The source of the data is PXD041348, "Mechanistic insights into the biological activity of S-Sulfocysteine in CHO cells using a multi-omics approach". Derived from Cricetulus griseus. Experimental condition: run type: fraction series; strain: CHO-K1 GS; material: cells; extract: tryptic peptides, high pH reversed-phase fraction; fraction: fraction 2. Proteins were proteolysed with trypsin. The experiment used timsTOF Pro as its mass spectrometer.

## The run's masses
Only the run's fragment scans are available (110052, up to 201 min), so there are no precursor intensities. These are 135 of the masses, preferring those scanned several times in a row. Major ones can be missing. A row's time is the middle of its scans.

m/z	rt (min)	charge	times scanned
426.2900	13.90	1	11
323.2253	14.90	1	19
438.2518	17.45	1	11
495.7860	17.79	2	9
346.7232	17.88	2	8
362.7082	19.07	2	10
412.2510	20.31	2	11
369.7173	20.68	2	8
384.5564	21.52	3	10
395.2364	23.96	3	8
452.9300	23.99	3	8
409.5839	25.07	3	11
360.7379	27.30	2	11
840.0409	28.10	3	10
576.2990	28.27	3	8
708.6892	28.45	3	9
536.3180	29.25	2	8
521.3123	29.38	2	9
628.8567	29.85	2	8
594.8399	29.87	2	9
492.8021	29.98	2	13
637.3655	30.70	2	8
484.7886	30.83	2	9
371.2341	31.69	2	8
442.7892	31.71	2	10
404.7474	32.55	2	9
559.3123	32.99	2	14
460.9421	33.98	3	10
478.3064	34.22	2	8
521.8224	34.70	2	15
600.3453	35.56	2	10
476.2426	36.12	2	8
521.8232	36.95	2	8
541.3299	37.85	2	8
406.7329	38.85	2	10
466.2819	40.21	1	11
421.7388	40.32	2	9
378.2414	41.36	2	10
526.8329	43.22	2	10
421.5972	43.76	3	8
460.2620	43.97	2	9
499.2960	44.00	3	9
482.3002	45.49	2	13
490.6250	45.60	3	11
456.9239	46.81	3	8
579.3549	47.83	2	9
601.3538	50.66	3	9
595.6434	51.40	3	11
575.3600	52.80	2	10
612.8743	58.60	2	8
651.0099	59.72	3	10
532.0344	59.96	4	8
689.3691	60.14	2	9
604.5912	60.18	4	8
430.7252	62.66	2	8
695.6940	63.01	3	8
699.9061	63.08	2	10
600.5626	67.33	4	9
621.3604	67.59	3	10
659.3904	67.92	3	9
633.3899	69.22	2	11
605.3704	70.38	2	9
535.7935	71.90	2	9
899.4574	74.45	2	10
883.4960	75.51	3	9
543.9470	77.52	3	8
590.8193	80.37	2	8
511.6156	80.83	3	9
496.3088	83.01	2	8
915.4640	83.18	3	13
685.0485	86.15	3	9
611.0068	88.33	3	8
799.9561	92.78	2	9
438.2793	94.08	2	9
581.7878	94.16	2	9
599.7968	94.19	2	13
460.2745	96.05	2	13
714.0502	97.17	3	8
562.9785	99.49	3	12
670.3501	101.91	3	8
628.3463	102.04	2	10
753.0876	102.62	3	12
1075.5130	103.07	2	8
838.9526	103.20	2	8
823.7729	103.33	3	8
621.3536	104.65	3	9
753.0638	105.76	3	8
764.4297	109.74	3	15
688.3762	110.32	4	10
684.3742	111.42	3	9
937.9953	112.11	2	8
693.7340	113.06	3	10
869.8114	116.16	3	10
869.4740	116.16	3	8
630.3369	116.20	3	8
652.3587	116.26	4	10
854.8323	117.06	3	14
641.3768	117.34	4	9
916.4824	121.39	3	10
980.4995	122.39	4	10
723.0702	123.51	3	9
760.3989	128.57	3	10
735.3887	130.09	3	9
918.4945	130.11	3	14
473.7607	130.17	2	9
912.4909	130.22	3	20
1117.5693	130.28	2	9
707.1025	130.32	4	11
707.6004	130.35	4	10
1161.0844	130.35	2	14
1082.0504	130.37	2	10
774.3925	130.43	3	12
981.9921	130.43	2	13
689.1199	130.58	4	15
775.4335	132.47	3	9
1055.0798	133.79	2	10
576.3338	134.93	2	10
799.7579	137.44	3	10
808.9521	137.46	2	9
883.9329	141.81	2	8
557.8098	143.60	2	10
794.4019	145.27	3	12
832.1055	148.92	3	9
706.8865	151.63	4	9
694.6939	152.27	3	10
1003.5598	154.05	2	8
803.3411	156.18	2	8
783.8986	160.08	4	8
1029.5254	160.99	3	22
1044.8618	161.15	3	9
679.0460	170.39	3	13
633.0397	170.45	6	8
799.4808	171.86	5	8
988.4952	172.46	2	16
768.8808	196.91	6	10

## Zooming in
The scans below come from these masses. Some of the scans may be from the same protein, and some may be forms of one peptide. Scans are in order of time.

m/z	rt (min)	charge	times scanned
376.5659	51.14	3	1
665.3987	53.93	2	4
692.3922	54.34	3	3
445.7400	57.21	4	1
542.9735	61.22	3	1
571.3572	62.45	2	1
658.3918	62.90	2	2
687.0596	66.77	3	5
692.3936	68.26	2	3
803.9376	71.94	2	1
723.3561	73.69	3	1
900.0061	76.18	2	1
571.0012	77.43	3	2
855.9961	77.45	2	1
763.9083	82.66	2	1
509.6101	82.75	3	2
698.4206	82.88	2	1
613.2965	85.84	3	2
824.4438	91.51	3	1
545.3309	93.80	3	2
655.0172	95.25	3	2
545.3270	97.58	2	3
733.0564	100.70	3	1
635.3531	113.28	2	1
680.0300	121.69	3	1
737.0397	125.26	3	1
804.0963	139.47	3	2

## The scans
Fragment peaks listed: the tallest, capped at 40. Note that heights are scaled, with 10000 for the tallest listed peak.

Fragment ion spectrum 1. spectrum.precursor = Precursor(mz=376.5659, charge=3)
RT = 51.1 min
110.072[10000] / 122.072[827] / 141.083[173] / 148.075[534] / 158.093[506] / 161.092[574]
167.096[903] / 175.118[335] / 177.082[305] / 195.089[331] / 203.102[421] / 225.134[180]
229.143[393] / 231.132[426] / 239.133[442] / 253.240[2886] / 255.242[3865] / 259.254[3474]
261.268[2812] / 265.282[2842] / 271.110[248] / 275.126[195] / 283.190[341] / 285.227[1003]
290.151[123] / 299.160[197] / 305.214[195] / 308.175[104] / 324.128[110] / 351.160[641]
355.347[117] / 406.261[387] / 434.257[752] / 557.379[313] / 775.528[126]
What each peak is: y1 = 175.12, y5 = 557.38, b1 = 434.26, y1-NH3 = 158.09, a1 = 406.26, H immonium = 110.07, tag ion = 305.21
Plausible peptides:
1. (+304.21)-EHGLLVR 90%

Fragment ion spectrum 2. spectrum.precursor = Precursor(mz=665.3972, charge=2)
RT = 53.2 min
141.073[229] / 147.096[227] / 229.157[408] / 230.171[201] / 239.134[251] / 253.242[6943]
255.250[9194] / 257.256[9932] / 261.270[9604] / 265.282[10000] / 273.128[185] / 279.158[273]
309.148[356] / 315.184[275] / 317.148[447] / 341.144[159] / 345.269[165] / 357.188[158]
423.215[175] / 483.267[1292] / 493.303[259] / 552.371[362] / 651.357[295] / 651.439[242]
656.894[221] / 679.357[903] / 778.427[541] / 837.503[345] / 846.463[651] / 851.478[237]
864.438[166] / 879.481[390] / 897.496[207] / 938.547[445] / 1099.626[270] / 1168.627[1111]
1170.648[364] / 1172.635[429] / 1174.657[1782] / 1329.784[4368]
What each peak is: y2 = 552.37, y3 = 651.44, y5 = 837.50, y6 = 938.55, b2 = 493.30, b4 = 679.36, b5 = 778.43, b6 = 879.48, a6 = 851.48, prec-NH3++ = 656.89, prec = 1329.78
Plausible peptides:
1. (+304.21)-STGEVTK(+304.21) 90%

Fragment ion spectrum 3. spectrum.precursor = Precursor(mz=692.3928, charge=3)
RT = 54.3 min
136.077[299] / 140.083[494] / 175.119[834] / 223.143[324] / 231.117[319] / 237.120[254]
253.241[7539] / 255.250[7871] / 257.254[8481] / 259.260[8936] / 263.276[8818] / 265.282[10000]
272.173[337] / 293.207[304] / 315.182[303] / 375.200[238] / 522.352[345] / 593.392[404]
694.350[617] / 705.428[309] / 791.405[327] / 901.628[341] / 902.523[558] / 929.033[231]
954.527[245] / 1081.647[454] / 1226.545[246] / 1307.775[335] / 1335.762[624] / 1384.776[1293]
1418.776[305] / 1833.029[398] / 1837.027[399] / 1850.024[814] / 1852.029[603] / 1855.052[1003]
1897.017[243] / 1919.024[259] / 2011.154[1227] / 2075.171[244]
What each peak is: y2 = 522.35, y3 = 593.39, b6 = 1335.76, y6-CH4SO = 902.52, b7-CH4SO = 1418.78, prec = 2075.17
Plausible peptides:
1. (+304.21)-EK(+304.21)NEPEM(+15.99)AAK(+304.21) 90%

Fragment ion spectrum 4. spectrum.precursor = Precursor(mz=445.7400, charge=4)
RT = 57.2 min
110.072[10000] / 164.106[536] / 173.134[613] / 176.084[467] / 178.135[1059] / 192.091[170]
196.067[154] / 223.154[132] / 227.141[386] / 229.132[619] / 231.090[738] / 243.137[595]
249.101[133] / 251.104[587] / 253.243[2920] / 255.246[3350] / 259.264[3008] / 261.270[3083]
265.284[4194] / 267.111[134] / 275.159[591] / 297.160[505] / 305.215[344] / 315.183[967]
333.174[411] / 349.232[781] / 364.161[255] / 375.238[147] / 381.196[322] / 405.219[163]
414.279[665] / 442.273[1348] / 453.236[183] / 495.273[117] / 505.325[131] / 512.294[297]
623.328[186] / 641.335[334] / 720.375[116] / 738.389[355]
What each peak is: y3 = 375.24, y4 = 512.29, y5 = 641.34, y6 = 738.39, b1 = 442.27, y5-H2O = 623.33, y6-H2O = 720.38, a1 = 414.28, internal PEH = 364.16, H immonium = 110.07, tag ion = 305.22
Plausible peptides:
1. (+304.21)-HVESIGDPEHISR 90%

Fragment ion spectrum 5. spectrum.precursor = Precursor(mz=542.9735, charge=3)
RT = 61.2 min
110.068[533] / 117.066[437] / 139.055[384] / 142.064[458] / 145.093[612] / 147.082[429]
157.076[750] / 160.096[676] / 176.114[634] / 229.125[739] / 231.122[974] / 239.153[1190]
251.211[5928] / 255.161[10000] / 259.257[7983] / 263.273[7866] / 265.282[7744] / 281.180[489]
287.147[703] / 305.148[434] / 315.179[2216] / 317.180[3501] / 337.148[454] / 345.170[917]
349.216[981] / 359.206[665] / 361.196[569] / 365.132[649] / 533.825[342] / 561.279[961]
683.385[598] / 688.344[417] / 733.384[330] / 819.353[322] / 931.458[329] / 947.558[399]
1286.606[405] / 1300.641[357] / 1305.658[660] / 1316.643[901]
What each peak is: y2 = 361.20, y4 = 561.28, y6 = 819.35, b4++ = 533.83, y5-NH3++ = 337.15
Plausible peptides:
1. (+304.21)-AK(+304.21)EEAEWR 90%

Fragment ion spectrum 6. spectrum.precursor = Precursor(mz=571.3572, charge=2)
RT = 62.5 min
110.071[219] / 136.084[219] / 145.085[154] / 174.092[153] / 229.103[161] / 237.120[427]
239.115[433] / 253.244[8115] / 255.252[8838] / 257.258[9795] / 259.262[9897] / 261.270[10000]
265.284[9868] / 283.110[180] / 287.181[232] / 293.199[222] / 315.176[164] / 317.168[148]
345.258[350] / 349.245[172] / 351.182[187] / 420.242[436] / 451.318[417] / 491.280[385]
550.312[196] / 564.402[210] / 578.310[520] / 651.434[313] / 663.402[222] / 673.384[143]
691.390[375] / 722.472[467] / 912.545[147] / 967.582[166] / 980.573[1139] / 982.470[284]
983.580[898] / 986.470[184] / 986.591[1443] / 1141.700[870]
What each peak is: no assignments
Plausible peptides: no confident match

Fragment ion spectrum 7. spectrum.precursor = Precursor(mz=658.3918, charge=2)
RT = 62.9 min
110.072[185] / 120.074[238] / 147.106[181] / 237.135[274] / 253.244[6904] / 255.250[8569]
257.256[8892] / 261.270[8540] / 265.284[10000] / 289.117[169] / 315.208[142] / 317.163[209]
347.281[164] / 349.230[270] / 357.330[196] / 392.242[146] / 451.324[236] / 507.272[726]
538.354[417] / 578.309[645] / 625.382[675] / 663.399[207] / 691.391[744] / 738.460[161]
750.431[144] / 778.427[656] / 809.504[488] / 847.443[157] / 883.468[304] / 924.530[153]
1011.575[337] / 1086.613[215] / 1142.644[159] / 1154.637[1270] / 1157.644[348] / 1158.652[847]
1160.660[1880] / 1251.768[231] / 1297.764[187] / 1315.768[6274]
What each peak is: y1 = 451.32, y2 = 538.35, y3 = 625.38, y4 = 738.46, y5 = 809.50, y6 = 924.53, b1 = 392.24, b2 = 507.27, b3 = 578.31, b4 = 691.39, b5 = 778.43, b6-H2O = 847.44, a4 = 663.40, a5 = 750.43, prec = 1315.77
Plausible peptides:
1. (+304.21)-SDALSSK(+304.21) 90%

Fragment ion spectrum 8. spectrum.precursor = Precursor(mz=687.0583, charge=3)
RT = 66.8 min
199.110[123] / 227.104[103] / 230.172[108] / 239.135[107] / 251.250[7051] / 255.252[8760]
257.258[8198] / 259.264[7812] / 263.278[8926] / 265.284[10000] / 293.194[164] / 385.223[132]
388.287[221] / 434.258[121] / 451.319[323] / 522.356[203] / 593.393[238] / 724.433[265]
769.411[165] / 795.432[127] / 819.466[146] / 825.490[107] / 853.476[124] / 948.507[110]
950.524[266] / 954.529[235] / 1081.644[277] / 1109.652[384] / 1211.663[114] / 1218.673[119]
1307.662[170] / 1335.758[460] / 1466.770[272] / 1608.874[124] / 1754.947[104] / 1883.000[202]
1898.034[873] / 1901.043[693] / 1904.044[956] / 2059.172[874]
What each peak is: y1 = 451.32, y2 = 522.36, y3 = 593.39, y4 = 724.43, y5 = 853.48, y6 = 950.52, b1 = 434.26, b4 = 1109.65, b7 = 1466.77, b8++ = 769.41, b9 = 1608.87, a4 = 1081.64, prec = 2059.17
Plausible peptides:
1. (+304.21)-EK(+304.21)NEPEMAAK(+304.21) 90%

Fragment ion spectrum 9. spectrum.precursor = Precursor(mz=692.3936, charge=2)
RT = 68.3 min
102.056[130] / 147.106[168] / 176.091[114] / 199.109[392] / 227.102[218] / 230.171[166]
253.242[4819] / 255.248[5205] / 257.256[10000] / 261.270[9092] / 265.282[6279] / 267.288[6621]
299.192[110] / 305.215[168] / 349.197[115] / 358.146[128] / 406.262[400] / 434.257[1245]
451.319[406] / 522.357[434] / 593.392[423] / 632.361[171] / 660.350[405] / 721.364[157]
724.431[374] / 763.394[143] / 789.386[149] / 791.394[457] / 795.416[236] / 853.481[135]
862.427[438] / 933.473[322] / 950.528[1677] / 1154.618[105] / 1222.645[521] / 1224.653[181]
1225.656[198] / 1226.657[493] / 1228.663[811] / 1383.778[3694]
Compared with scan 8, this peptide measures about 675.38 Da lighter. Recurring here: scan 8's b1, y1, y2, y3, y4, y5 and y6. Shifted by that mass: that scan's b7 to 791.39 (b4 here), b9 to 933.47 (b6 here).
What each peak is: y1 = 451.32, y2 = 522.36, y3 = 593.39, y4 = 724.43, y5 = 853.48, y6 = 950.53, b1 = 434.26, b3 = 660.35, b4 = 791.39, b5 = 862.43, b6 = 933.47, a1 = 406.26, a3 = 632.36, a4 = 763.39, prec = 1383.78, E immonium = 102.06, tag ion = 305.22
Plausible peptides:
1. (+304.21)-EPEMAAK(+304.21) 90%

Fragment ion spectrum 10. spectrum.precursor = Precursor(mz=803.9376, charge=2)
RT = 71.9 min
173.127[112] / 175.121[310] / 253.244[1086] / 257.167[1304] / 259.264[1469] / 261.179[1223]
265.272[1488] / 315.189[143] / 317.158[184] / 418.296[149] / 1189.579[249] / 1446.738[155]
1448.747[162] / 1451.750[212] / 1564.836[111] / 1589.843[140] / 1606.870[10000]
What each peak is: y1 = 175.12, y11 = 1189.58, b1 = 418.30, prec = 1606.87
Plausible peptides:
1. (+304.21)-ISASLQSQSPER 60%

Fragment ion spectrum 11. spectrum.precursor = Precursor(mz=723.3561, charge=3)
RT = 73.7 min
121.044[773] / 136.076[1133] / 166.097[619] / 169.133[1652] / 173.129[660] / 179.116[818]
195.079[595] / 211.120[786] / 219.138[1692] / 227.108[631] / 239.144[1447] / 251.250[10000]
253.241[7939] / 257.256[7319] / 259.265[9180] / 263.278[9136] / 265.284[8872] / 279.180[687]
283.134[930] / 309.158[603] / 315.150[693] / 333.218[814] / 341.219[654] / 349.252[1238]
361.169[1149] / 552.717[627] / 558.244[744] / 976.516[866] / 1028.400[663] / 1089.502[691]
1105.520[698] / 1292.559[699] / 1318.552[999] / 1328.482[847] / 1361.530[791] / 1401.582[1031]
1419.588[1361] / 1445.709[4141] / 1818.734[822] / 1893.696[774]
What each peak is: y9 = 1105.52, b6 = 976.52, Y immonium = 136.08
Plausible peptides:
1. (+304.21)-VSHQGYSPTTEFEEPR 60%

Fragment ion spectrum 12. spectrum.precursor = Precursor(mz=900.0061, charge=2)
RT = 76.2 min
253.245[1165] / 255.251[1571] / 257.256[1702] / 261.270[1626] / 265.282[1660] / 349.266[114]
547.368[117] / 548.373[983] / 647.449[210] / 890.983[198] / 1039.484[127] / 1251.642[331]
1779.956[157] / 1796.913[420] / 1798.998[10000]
What each peak is: y2 = 548.37, y3 = 647.45, b7 = 1039.48, b9 = 1251.64, prec-H2O++ = 890.98, prec = 1799.00
Plausible peptides:
1. (+304.21)-SSQSESEIVPK(+304.21) 90%

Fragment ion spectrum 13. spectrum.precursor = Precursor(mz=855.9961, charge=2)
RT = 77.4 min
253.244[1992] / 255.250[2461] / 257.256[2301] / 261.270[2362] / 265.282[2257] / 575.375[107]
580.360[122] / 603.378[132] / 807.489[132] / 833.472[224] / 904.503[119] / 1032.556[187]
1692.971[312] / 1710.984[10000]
What each peak is: y2 = 580.36, y4 = 807.49, b3 = 603.38, b5 = 833.47, b6 = 904.50, b7 = 1032.56, a3 = 575.38, prec = 1710.98
Plausible peptides:
1. (+304.21)-GLQTEAQVEK(+304.21) 90%

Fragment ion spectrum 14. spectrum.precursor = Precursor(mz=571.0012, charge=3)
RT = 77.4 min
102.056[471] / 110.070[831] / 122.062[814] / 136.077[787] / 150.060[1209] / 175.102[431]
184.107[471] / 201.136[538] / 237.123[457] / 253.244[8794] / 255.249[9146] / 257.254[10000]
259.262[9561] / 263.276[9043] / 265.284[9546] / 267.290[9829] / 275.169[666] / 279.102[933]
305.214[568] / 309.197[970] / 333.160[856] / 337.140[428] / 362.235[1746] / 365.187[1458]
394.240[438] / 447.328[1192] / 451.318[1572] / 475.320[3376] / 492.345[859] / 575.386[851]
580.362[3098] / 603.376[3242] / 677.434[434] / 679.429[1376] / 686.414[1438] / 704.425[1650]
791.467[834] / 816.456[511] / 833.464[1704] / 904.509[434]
Same neutral mass as scan 13, at another charge and at about the same time. Recurring here: that scan's b3, b5, b6 and y2.
What each peak is: y1 = 451.32, y2 = 580.36, y3 = 679.43, b1 = 362.24, b2 = 475.32, b3 = 603.38, b4 = 704.43, b5 = 833.46, b6 = 904.51, b4-H2O = 686.41, a2 = 447.33, a3 = 575.39, E immonium = 102.06, tag ion = 305.21
Plausible peptides:
1. (+304.21)-GLQTEAQVEK(+304.21) 99%

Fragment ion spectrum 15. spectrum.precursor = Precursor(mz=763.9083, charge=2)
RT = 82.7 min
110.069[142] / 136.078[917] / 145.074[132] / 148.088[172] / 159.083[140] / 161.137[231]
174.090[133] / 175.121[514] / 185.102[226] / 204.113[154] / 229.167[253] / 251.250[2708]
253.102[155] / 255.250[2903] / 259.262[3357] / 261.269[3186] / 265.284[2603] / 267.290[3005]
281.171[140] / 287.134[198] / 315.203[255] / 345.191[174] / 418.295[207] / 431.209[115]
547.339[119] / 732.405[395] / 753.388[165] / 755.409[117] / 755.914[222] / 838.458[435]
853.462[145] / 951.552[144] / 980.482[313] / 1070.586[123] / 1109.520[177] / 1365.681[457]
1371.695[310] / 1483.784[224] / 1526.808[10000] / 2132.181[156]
What each peak is: y1 = 175.12, y9 = 980.48, y10 = 1109.52, b1 = 418.30, b2 = 547.34, b5 = 838.46, b6 = 951.55, prec-NH3++ = 755.41, prec = 1526.81, Y immonium = 136.08
Plausible peptides:
1. (+304.21)-IEAGYIQTGDR 90%

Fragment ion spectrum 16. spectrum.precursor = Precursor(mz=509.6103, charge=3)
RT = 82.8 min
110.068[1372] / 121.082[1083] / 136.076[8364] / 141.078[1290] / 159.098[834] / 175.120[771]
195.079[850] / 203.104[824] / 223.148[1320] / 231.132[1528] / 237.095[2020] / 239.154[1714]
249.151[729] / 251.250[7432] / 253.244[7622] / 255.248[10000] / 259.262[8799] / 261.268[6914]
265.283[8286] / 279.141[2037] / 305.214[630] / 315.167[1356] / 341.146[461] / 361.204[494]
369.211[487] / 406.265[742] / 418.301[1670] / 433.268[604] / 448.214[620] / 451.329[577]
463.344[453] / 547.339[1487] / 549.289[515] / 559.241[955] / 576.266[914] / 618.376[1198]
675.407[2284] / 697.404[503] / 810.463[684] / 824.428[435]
Same neutral mass as scan 15, at another charge and at about the same time. The peaks in common include scan 15's b1, b2 and y1.
What each peak is: y1 = 175.12, y4 = 448.21, y5 = 576.27, b1 = 418.30, b2 = 547.34, b3 = 618.38, b4 = 675.41, y5-NH3 = 559.24, Y immonium = 136.08, tag ion = 305.21
Plausible peptides:
1. (+304.21)-IEAGYIQTGDR 99%

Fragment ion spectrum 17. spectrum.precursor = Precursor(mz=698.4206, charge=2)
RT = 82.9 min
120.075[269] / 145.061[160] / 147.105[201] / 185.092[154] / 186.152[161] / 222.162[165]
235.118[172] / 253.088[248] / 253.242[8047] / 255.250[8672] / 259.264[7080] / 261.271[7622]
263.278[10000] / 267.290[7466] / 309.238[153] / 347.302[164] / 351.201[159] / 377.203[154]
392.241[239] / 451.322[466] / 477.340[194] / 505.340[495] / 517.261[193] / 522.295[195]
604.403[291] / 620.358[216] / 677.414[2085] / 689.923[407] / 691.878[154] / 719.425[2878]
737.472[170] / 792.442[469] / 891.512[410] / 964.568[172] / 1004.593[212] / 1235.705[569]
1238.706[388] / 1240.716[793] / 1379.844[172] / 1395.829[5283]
What each peak is: y1 = 451.32, y3 = 677.41, y4 = 792.44, y5 = 891.51, y6 = 1004.59, b1 = 392.24, b3 = 604.40, b4 = 719.43, a2 = 477.34, prec = 1395.83
Plausible peptides:
1. (+304.21)-SLVDPEK(+304.21) 75%

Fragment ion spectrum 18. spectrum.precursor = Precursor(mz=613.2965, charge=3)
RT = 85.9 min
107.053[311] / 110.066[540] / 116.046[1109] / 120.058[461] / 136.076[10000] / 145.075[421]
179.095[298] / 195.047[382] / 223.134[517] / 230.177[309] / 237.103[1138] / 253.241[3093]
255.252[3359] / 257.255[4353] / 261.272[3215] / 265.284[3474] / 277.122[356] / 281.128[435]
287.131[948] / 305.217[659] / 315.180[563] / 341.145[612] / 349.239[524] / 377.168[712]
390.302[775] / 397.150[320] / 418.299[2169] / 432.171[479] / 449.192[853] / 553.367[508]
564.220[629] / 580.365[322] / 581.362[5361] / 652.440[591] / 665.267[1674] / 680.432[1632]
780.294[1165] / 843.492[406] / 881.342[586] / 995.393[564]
What each peak is: y3 = 449.19, y4 = 564.22, y5 = 665.27, y6 = 780.29, y7 = 881.34, y8 = 995.39, b1 = 418.30, b2 = 581.36, b3 = 680.43, b4 = 843.49, y3-NH3 = 432.17, a1 = 390.30, a2 = 553.37, a3 = 652.44, Y immonium = 136.08, tag ion = 305.22
Plausible peptides:
1. (+304.21)-LYVYNTDTDNC(+57.02)R 99%

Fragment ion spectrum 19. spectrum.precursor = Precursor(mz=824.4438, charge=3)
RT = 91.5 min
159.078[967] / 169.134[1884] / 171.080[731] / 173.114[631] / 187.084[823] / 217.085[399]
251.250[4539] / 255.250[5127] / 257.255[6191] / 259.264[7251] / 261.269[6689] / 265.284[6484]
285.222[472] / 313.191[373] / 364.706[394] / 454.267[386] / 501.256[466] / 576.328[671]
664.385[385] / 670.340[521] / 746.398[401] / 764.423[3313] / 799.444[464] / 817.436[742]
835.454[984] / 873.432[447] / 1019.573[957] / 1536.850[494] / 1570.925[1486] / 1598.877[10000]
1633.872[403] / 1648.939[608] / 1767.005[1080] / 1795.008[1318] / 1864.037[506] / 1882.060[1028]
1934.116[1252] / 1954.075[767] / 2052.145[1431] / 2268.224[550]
What each peak is: y9 = 873.43, b3 = 576.33, b5 = 764.42, b6 = 835.45, b10 = 1598.88, b12 = 1795.01, b13 = 1882.06, b15 = 2052.15, b17 = 2268.22, b5-H2O = 746.40, b6-H2O = 817.44, b13-H2O = 1864.04, a12 = 1767.01, internal PVSAV = 454.27
Plausible peptides:
1. (+304.21)-VGDSTATTEK(+304.21)PVSAVTDAN 90%

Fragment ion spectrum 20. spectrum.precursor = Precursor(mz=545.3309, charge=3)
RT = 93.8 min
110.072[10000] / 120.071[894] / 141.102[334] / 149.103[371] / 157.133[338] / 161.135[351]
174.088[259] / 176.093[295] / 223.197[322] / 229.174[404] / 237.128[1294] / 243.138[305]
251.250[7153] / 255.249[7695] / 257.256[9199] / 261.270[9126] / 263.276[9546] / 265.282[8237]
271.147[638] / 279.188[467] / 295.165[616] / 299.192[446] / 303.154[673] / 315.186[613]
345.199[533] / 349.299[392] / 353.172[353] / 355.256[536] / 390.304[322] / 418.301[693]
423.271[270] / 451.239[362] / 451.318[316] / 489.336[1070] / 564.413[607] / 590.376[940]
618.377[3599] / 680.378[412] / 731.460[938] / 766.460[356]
What each peak is: y1 = 451.32, y4 = 766.46, b1 = 418.30, b2 = 489.34, b3 = 618.38, b4 = 731.46, a1 = 390.30, a3 = 590.38, H immonium = 110.07
Plausible peptides:
1. (+304.21)-LAELHSDLK(+304.21) 99%

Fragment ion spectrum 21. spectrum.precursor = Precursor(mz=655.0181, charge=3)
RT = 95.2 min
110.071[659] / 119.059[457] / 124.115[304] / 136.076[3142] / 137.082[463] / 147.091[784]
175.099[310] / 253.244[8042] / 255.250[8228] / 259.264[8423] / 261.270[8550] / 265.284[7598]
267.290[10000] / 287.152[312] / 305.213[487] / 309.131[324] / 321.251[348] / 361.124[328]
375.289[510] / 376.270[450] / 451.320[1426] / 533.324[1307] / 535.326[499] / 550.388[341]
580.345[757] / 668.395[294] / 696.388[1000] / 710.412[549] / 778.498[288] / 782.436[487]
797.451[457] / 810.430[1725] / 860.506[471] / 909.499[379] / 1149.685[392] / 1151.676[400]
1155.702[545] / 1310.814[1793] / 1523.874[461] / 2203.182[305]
What each peak is: y1 = 451.32, y2 = 550.39, y3 = 710.41, y4 = 797.45, b2 = 533.32, b3 = 696.39, b4 = 810.43, b5 = 909.50, a3 = 668.40, a4 = 782.44, Y immonium = 136.08, tag ion = 305.21
Plausible peptides:
1. (+304.21)-IDYNVEQSC(+57.02)VK(+304.21) 90%

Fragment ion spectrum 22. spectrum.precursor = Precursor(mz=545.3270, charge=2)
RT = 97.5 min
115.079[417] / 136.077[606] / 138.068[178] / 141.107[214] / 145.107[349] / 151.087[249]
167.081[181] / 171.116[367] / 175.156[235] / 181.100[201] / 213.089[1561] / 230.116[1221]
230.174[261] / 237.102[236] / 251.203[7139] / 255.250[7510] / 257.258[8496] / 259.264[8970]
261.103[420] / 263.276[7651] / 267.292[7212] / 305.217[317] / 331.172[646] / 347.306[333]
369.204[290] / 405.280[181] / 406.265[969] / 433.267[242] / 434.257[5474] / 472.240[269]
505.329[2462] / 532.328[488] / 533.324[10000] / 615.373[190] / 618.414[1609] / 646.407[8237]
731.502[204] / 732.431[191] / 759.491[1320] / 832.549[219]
What each peak is: y2 = 230.12, b1 = 434.26, b2 = 533.32, b3 = 646.41, b4 = 759.49, y2-NH3 = 213.09, a1 = 406.27, a2 = 505.33, a3 = 618.41, a4 = 731.50
Plausible peptides:
1. (+304.21)-EVIITPN 90%

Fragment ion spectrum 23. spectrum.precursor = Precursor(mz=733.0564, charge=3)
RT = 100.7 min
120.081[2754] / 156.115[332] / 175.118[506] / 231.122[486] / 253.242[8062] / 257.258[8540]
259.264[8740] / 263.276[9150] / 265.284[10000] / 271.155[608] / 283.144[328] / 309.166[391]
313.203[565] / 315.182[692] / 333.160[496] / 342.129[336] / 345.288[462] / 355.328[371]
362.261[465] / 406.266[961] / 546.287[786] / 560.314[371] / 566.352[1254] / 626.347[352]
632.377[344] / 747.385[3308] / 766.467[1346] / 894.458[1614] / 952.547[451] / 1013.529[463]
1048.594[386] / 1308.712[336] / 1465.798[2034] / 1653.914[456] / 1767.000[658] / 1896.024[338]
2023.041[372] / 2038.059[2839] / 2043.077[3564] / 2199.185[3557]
What each peak is: y2 = 566.35, y4 = 766.47, y7 = 1048.59, y8++ = 560.31, b1 = 406.27, b4 = 747.39, b5 = 894.46, F immonium = 120.08
Plausible peptides:
1. (+304.21)-TPEDFPSAPGQSIDK(+304.21) 90%

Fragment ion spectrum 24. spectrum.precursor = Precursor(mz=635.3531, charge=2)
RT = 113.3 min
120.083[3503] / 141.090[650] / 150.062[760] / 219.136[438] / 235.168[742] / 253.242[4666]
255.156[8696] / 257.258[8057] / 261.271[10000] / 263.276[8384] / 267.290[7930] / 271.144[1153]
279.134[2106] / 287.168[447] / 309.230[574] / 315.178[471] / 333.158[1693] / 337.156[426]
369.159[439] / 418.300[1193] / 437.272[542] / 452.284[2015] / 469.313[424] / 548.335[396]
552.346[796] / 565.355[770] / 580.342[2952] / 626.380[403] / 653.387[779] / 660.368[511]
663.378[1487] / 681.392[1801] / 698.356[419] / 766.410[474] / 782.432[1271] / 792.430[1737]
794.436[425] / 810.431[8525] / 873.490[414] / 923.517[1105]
What each peak is: no assignments
Plausible peptides: none found

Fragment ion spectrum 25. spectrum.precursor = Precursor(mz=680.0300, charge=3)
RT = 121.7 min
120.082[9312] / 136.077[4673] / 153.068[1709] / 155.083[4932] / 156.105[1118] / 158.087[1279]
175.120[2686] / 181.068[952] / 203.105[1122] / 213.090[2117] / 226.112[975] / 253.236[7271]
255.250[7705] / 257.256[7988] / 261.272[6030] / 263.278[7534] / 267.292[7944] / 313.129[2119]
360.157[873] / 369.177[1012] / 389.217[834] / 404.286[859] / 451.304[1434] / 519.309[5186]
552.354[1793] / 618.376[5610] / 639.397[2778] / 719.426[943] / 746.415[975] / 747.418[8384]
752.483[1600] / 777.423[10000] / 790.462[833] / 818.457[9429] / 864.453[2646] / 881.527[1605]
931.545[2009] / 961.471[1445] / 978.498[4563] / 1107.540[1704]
What each peak is: y1 = 175.12, y7 = 777.42, y7++ = 389.22, y8 = 864.45, y9 = 978.50, y10 = 1107.54, b1 = 404.29, b2 = 519.31, b3 = 618.38, b4 = 747.42, b5 = 818.46, b6 = 931.55, y9-NH3 = 961.47, a4 = 719.43, a5 = 790.46, internal PG = 155.08, Y immonium = 136.08
Plausible peptides:
1. (+304.21)-VDVEALENSPGATYIR 99%

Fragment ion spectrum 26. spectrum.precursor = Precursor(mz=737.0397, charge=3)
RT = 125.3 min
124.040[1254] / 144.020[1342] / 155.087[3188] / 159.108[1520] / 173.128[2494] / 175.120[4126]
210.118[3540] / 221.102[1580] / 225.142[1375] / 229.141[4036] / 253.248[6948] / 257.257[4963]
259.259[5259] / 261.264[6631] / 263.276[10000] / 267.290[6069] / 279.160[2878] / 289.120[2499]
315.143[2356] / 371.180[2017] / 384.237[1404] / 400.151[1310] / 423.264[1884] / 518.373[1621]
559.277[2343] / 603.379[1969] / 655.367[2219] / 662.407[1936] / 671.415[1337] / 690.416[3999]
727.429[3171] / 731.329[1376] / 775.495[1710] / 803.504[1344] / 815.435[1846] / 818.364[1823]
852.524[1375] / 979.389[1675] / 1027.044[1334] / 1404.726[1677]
What each peak is: y1 = 175.12, y5 = 559.28, y7 = 731.33, y8 = 818.36, b4 = 603.38, b5 = 690.42, b6 = 803.50, a6 = 775.50
Plausible peptides:
1. (+304.21)-AGLGSISLDLC(+57.02)SGDTGEPR 90%

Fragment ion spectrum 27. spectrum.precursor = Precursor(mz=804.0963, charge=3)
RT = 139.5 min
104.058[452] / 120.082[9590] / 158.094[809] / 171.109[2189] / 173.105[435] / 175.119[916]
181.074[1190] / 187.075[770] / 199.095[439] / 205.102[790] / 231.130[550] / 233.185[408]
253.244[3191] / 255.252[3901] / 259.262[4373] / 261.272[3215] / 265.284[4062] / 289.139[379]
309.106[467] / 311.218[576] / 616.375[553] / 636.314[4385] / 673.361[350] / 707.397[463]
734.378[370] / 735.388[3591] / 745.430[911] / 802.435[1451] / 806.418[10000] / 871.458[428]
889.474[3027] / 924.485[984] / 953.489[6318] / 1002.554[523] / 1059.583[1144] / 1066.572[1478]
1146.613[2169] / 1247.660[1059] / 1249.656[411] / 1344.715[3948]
What each peak is: y1 = 175.12, y5 = 616.38, y6 = 745.43, y7 = 802.44, y8 = 889.47, y9 = 1002.55, y10 = 1059.58, y11 = 1146.61, y12 = 1247.66, y13 = 1344.72, b3 = 636.31, b4 = 735.39, b5 = 806.42, b6 = 953.49, b7 = 1066.57, y1-NH3 = 158.09, y8-H2O = 871.46, F immonium = 120.08
Plausible peptides:
1. (+304.21)-ESDVAFIPTSGLSGENLITR 99%

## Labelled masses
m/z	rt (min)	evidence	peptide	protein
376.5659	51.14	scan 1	(+304.21)-EHGLLVR	Hbs1l
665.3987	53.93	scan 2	(+304.21)-STGEVTK(+304.21)	Hbs1l
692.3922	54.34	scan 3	(+304.21)-EK(+304.21)NEPEM(+15.99)AAK(+304.21)	Lrpap1
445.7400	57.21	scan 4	(+304.21)-HVESIGDPEHISR	Lrpap1
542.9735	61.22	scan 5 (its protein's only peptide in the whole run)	(+304.21)-AK(+304.21)EEAEWR	Osbpl2 (rests on one peptide)
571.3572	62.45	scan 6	unknown	-
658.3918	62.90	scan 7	(+304.21)-SDALSSK(+304.21)	Lrpap1
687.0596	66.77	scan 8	(+304.21)-EK(+304.21)NEPEMAAK(+304.21)	Lrpap1
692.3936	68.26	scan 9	(+304.21)-EPEMAAK(+304.21)	Lrpap1
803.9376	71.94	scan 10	(+304.21)-ISASLQSQSPER (uncertain)	Srp72, if the peptide is right
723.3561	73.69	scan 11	(+304.21)-VSHQGYSPTTEFEEPR (uncertain)	Lrpap1, if the peptide is right
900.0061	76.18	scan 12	(+304.21)-SSQSESEIVPK(+304.21)	Hbs1l
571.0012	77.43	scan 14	(+304.21)-GLQTEAQVEK(+304.21)	Cttnbp2nl
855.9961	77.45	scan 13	(+304.21)-GLQTEAQVEK(+304.21)	Cttnbp2nl
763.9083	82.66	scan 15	(+304.21)-IEAGYIQTGDR	Hbs1l
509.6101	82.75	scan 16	(+304.21)-IEAGYIQTGDR	Hbs1l
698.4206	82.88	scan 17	(+304.21)-SLVDPEK(+304.21) (uncertain)	Srp72, if the peptide is right
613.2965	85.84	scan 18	(+304.21)-LYVYNTDTDNC(+57.02)R	Gorasp2
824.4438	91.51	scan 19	(+304.21)-VGDSTATTEK(+304.21)PVSAVTDAN	Gorasp2
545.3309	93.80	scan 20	(+304.21)-LAELHSDLK(+304.21)	Lrpap1
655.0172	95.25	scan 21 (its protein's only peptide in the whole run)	(+304.21)-IDYNVEQSC(+57.02)VK(+304.21)	Stx16 (rests on one peptide)
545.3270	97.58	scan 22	(+304.21)-EVIITPN	Gorasp2
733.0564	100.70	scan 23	(+304.21)-TPEDFPSAPGQSIDK(+304.21)	Mettl13
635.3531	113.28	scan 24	unknown	-
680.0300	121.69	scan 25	(+304.21)-VDVEALENSPGATYIR	Srp72
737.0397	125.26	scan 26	(+304.21)-AGLGSISLDLC(+57.02)SGDTGEPR	Mettl13
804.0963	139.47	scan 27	(+304.21)-ESDVAFIPTSGLSGENLITR	Hbs1l

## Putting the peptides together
- Scans 1, 2, 12, 15, 16 and 27: 5 peptides of HBS1-like protein (Hbs1l, A0A8C2N341). These scans cover residues 147-157, 386-392, 434-453, 507-517 and 621-627 of its 682 residues.
- Scans 3, 4, 7, 8, 9 and 20: 5 peptides of Alpha-2-macroglobulin receptor-associated protein (Lrpap1, A0A8C2MNG9). These scans cover residues 41-50, 79-87, 217-223 and 310-322 of its 360 residues. Scan 11 may belong here too.
- Scans 18, 19 and 22: 3 peptides of Golgi reassembly stacking protein 2 (Gorasp2, A0A8C2M449). These scans cover residues 163-181 and 431-449 of its 454 residues.
- Scans 23 and 26: 2 peptides of eEF1A lysine and N-terminal methyltransferase (Mettl13, G3GZJ7). These scans cover residues 263-281 and 453-467 of its 699 residues.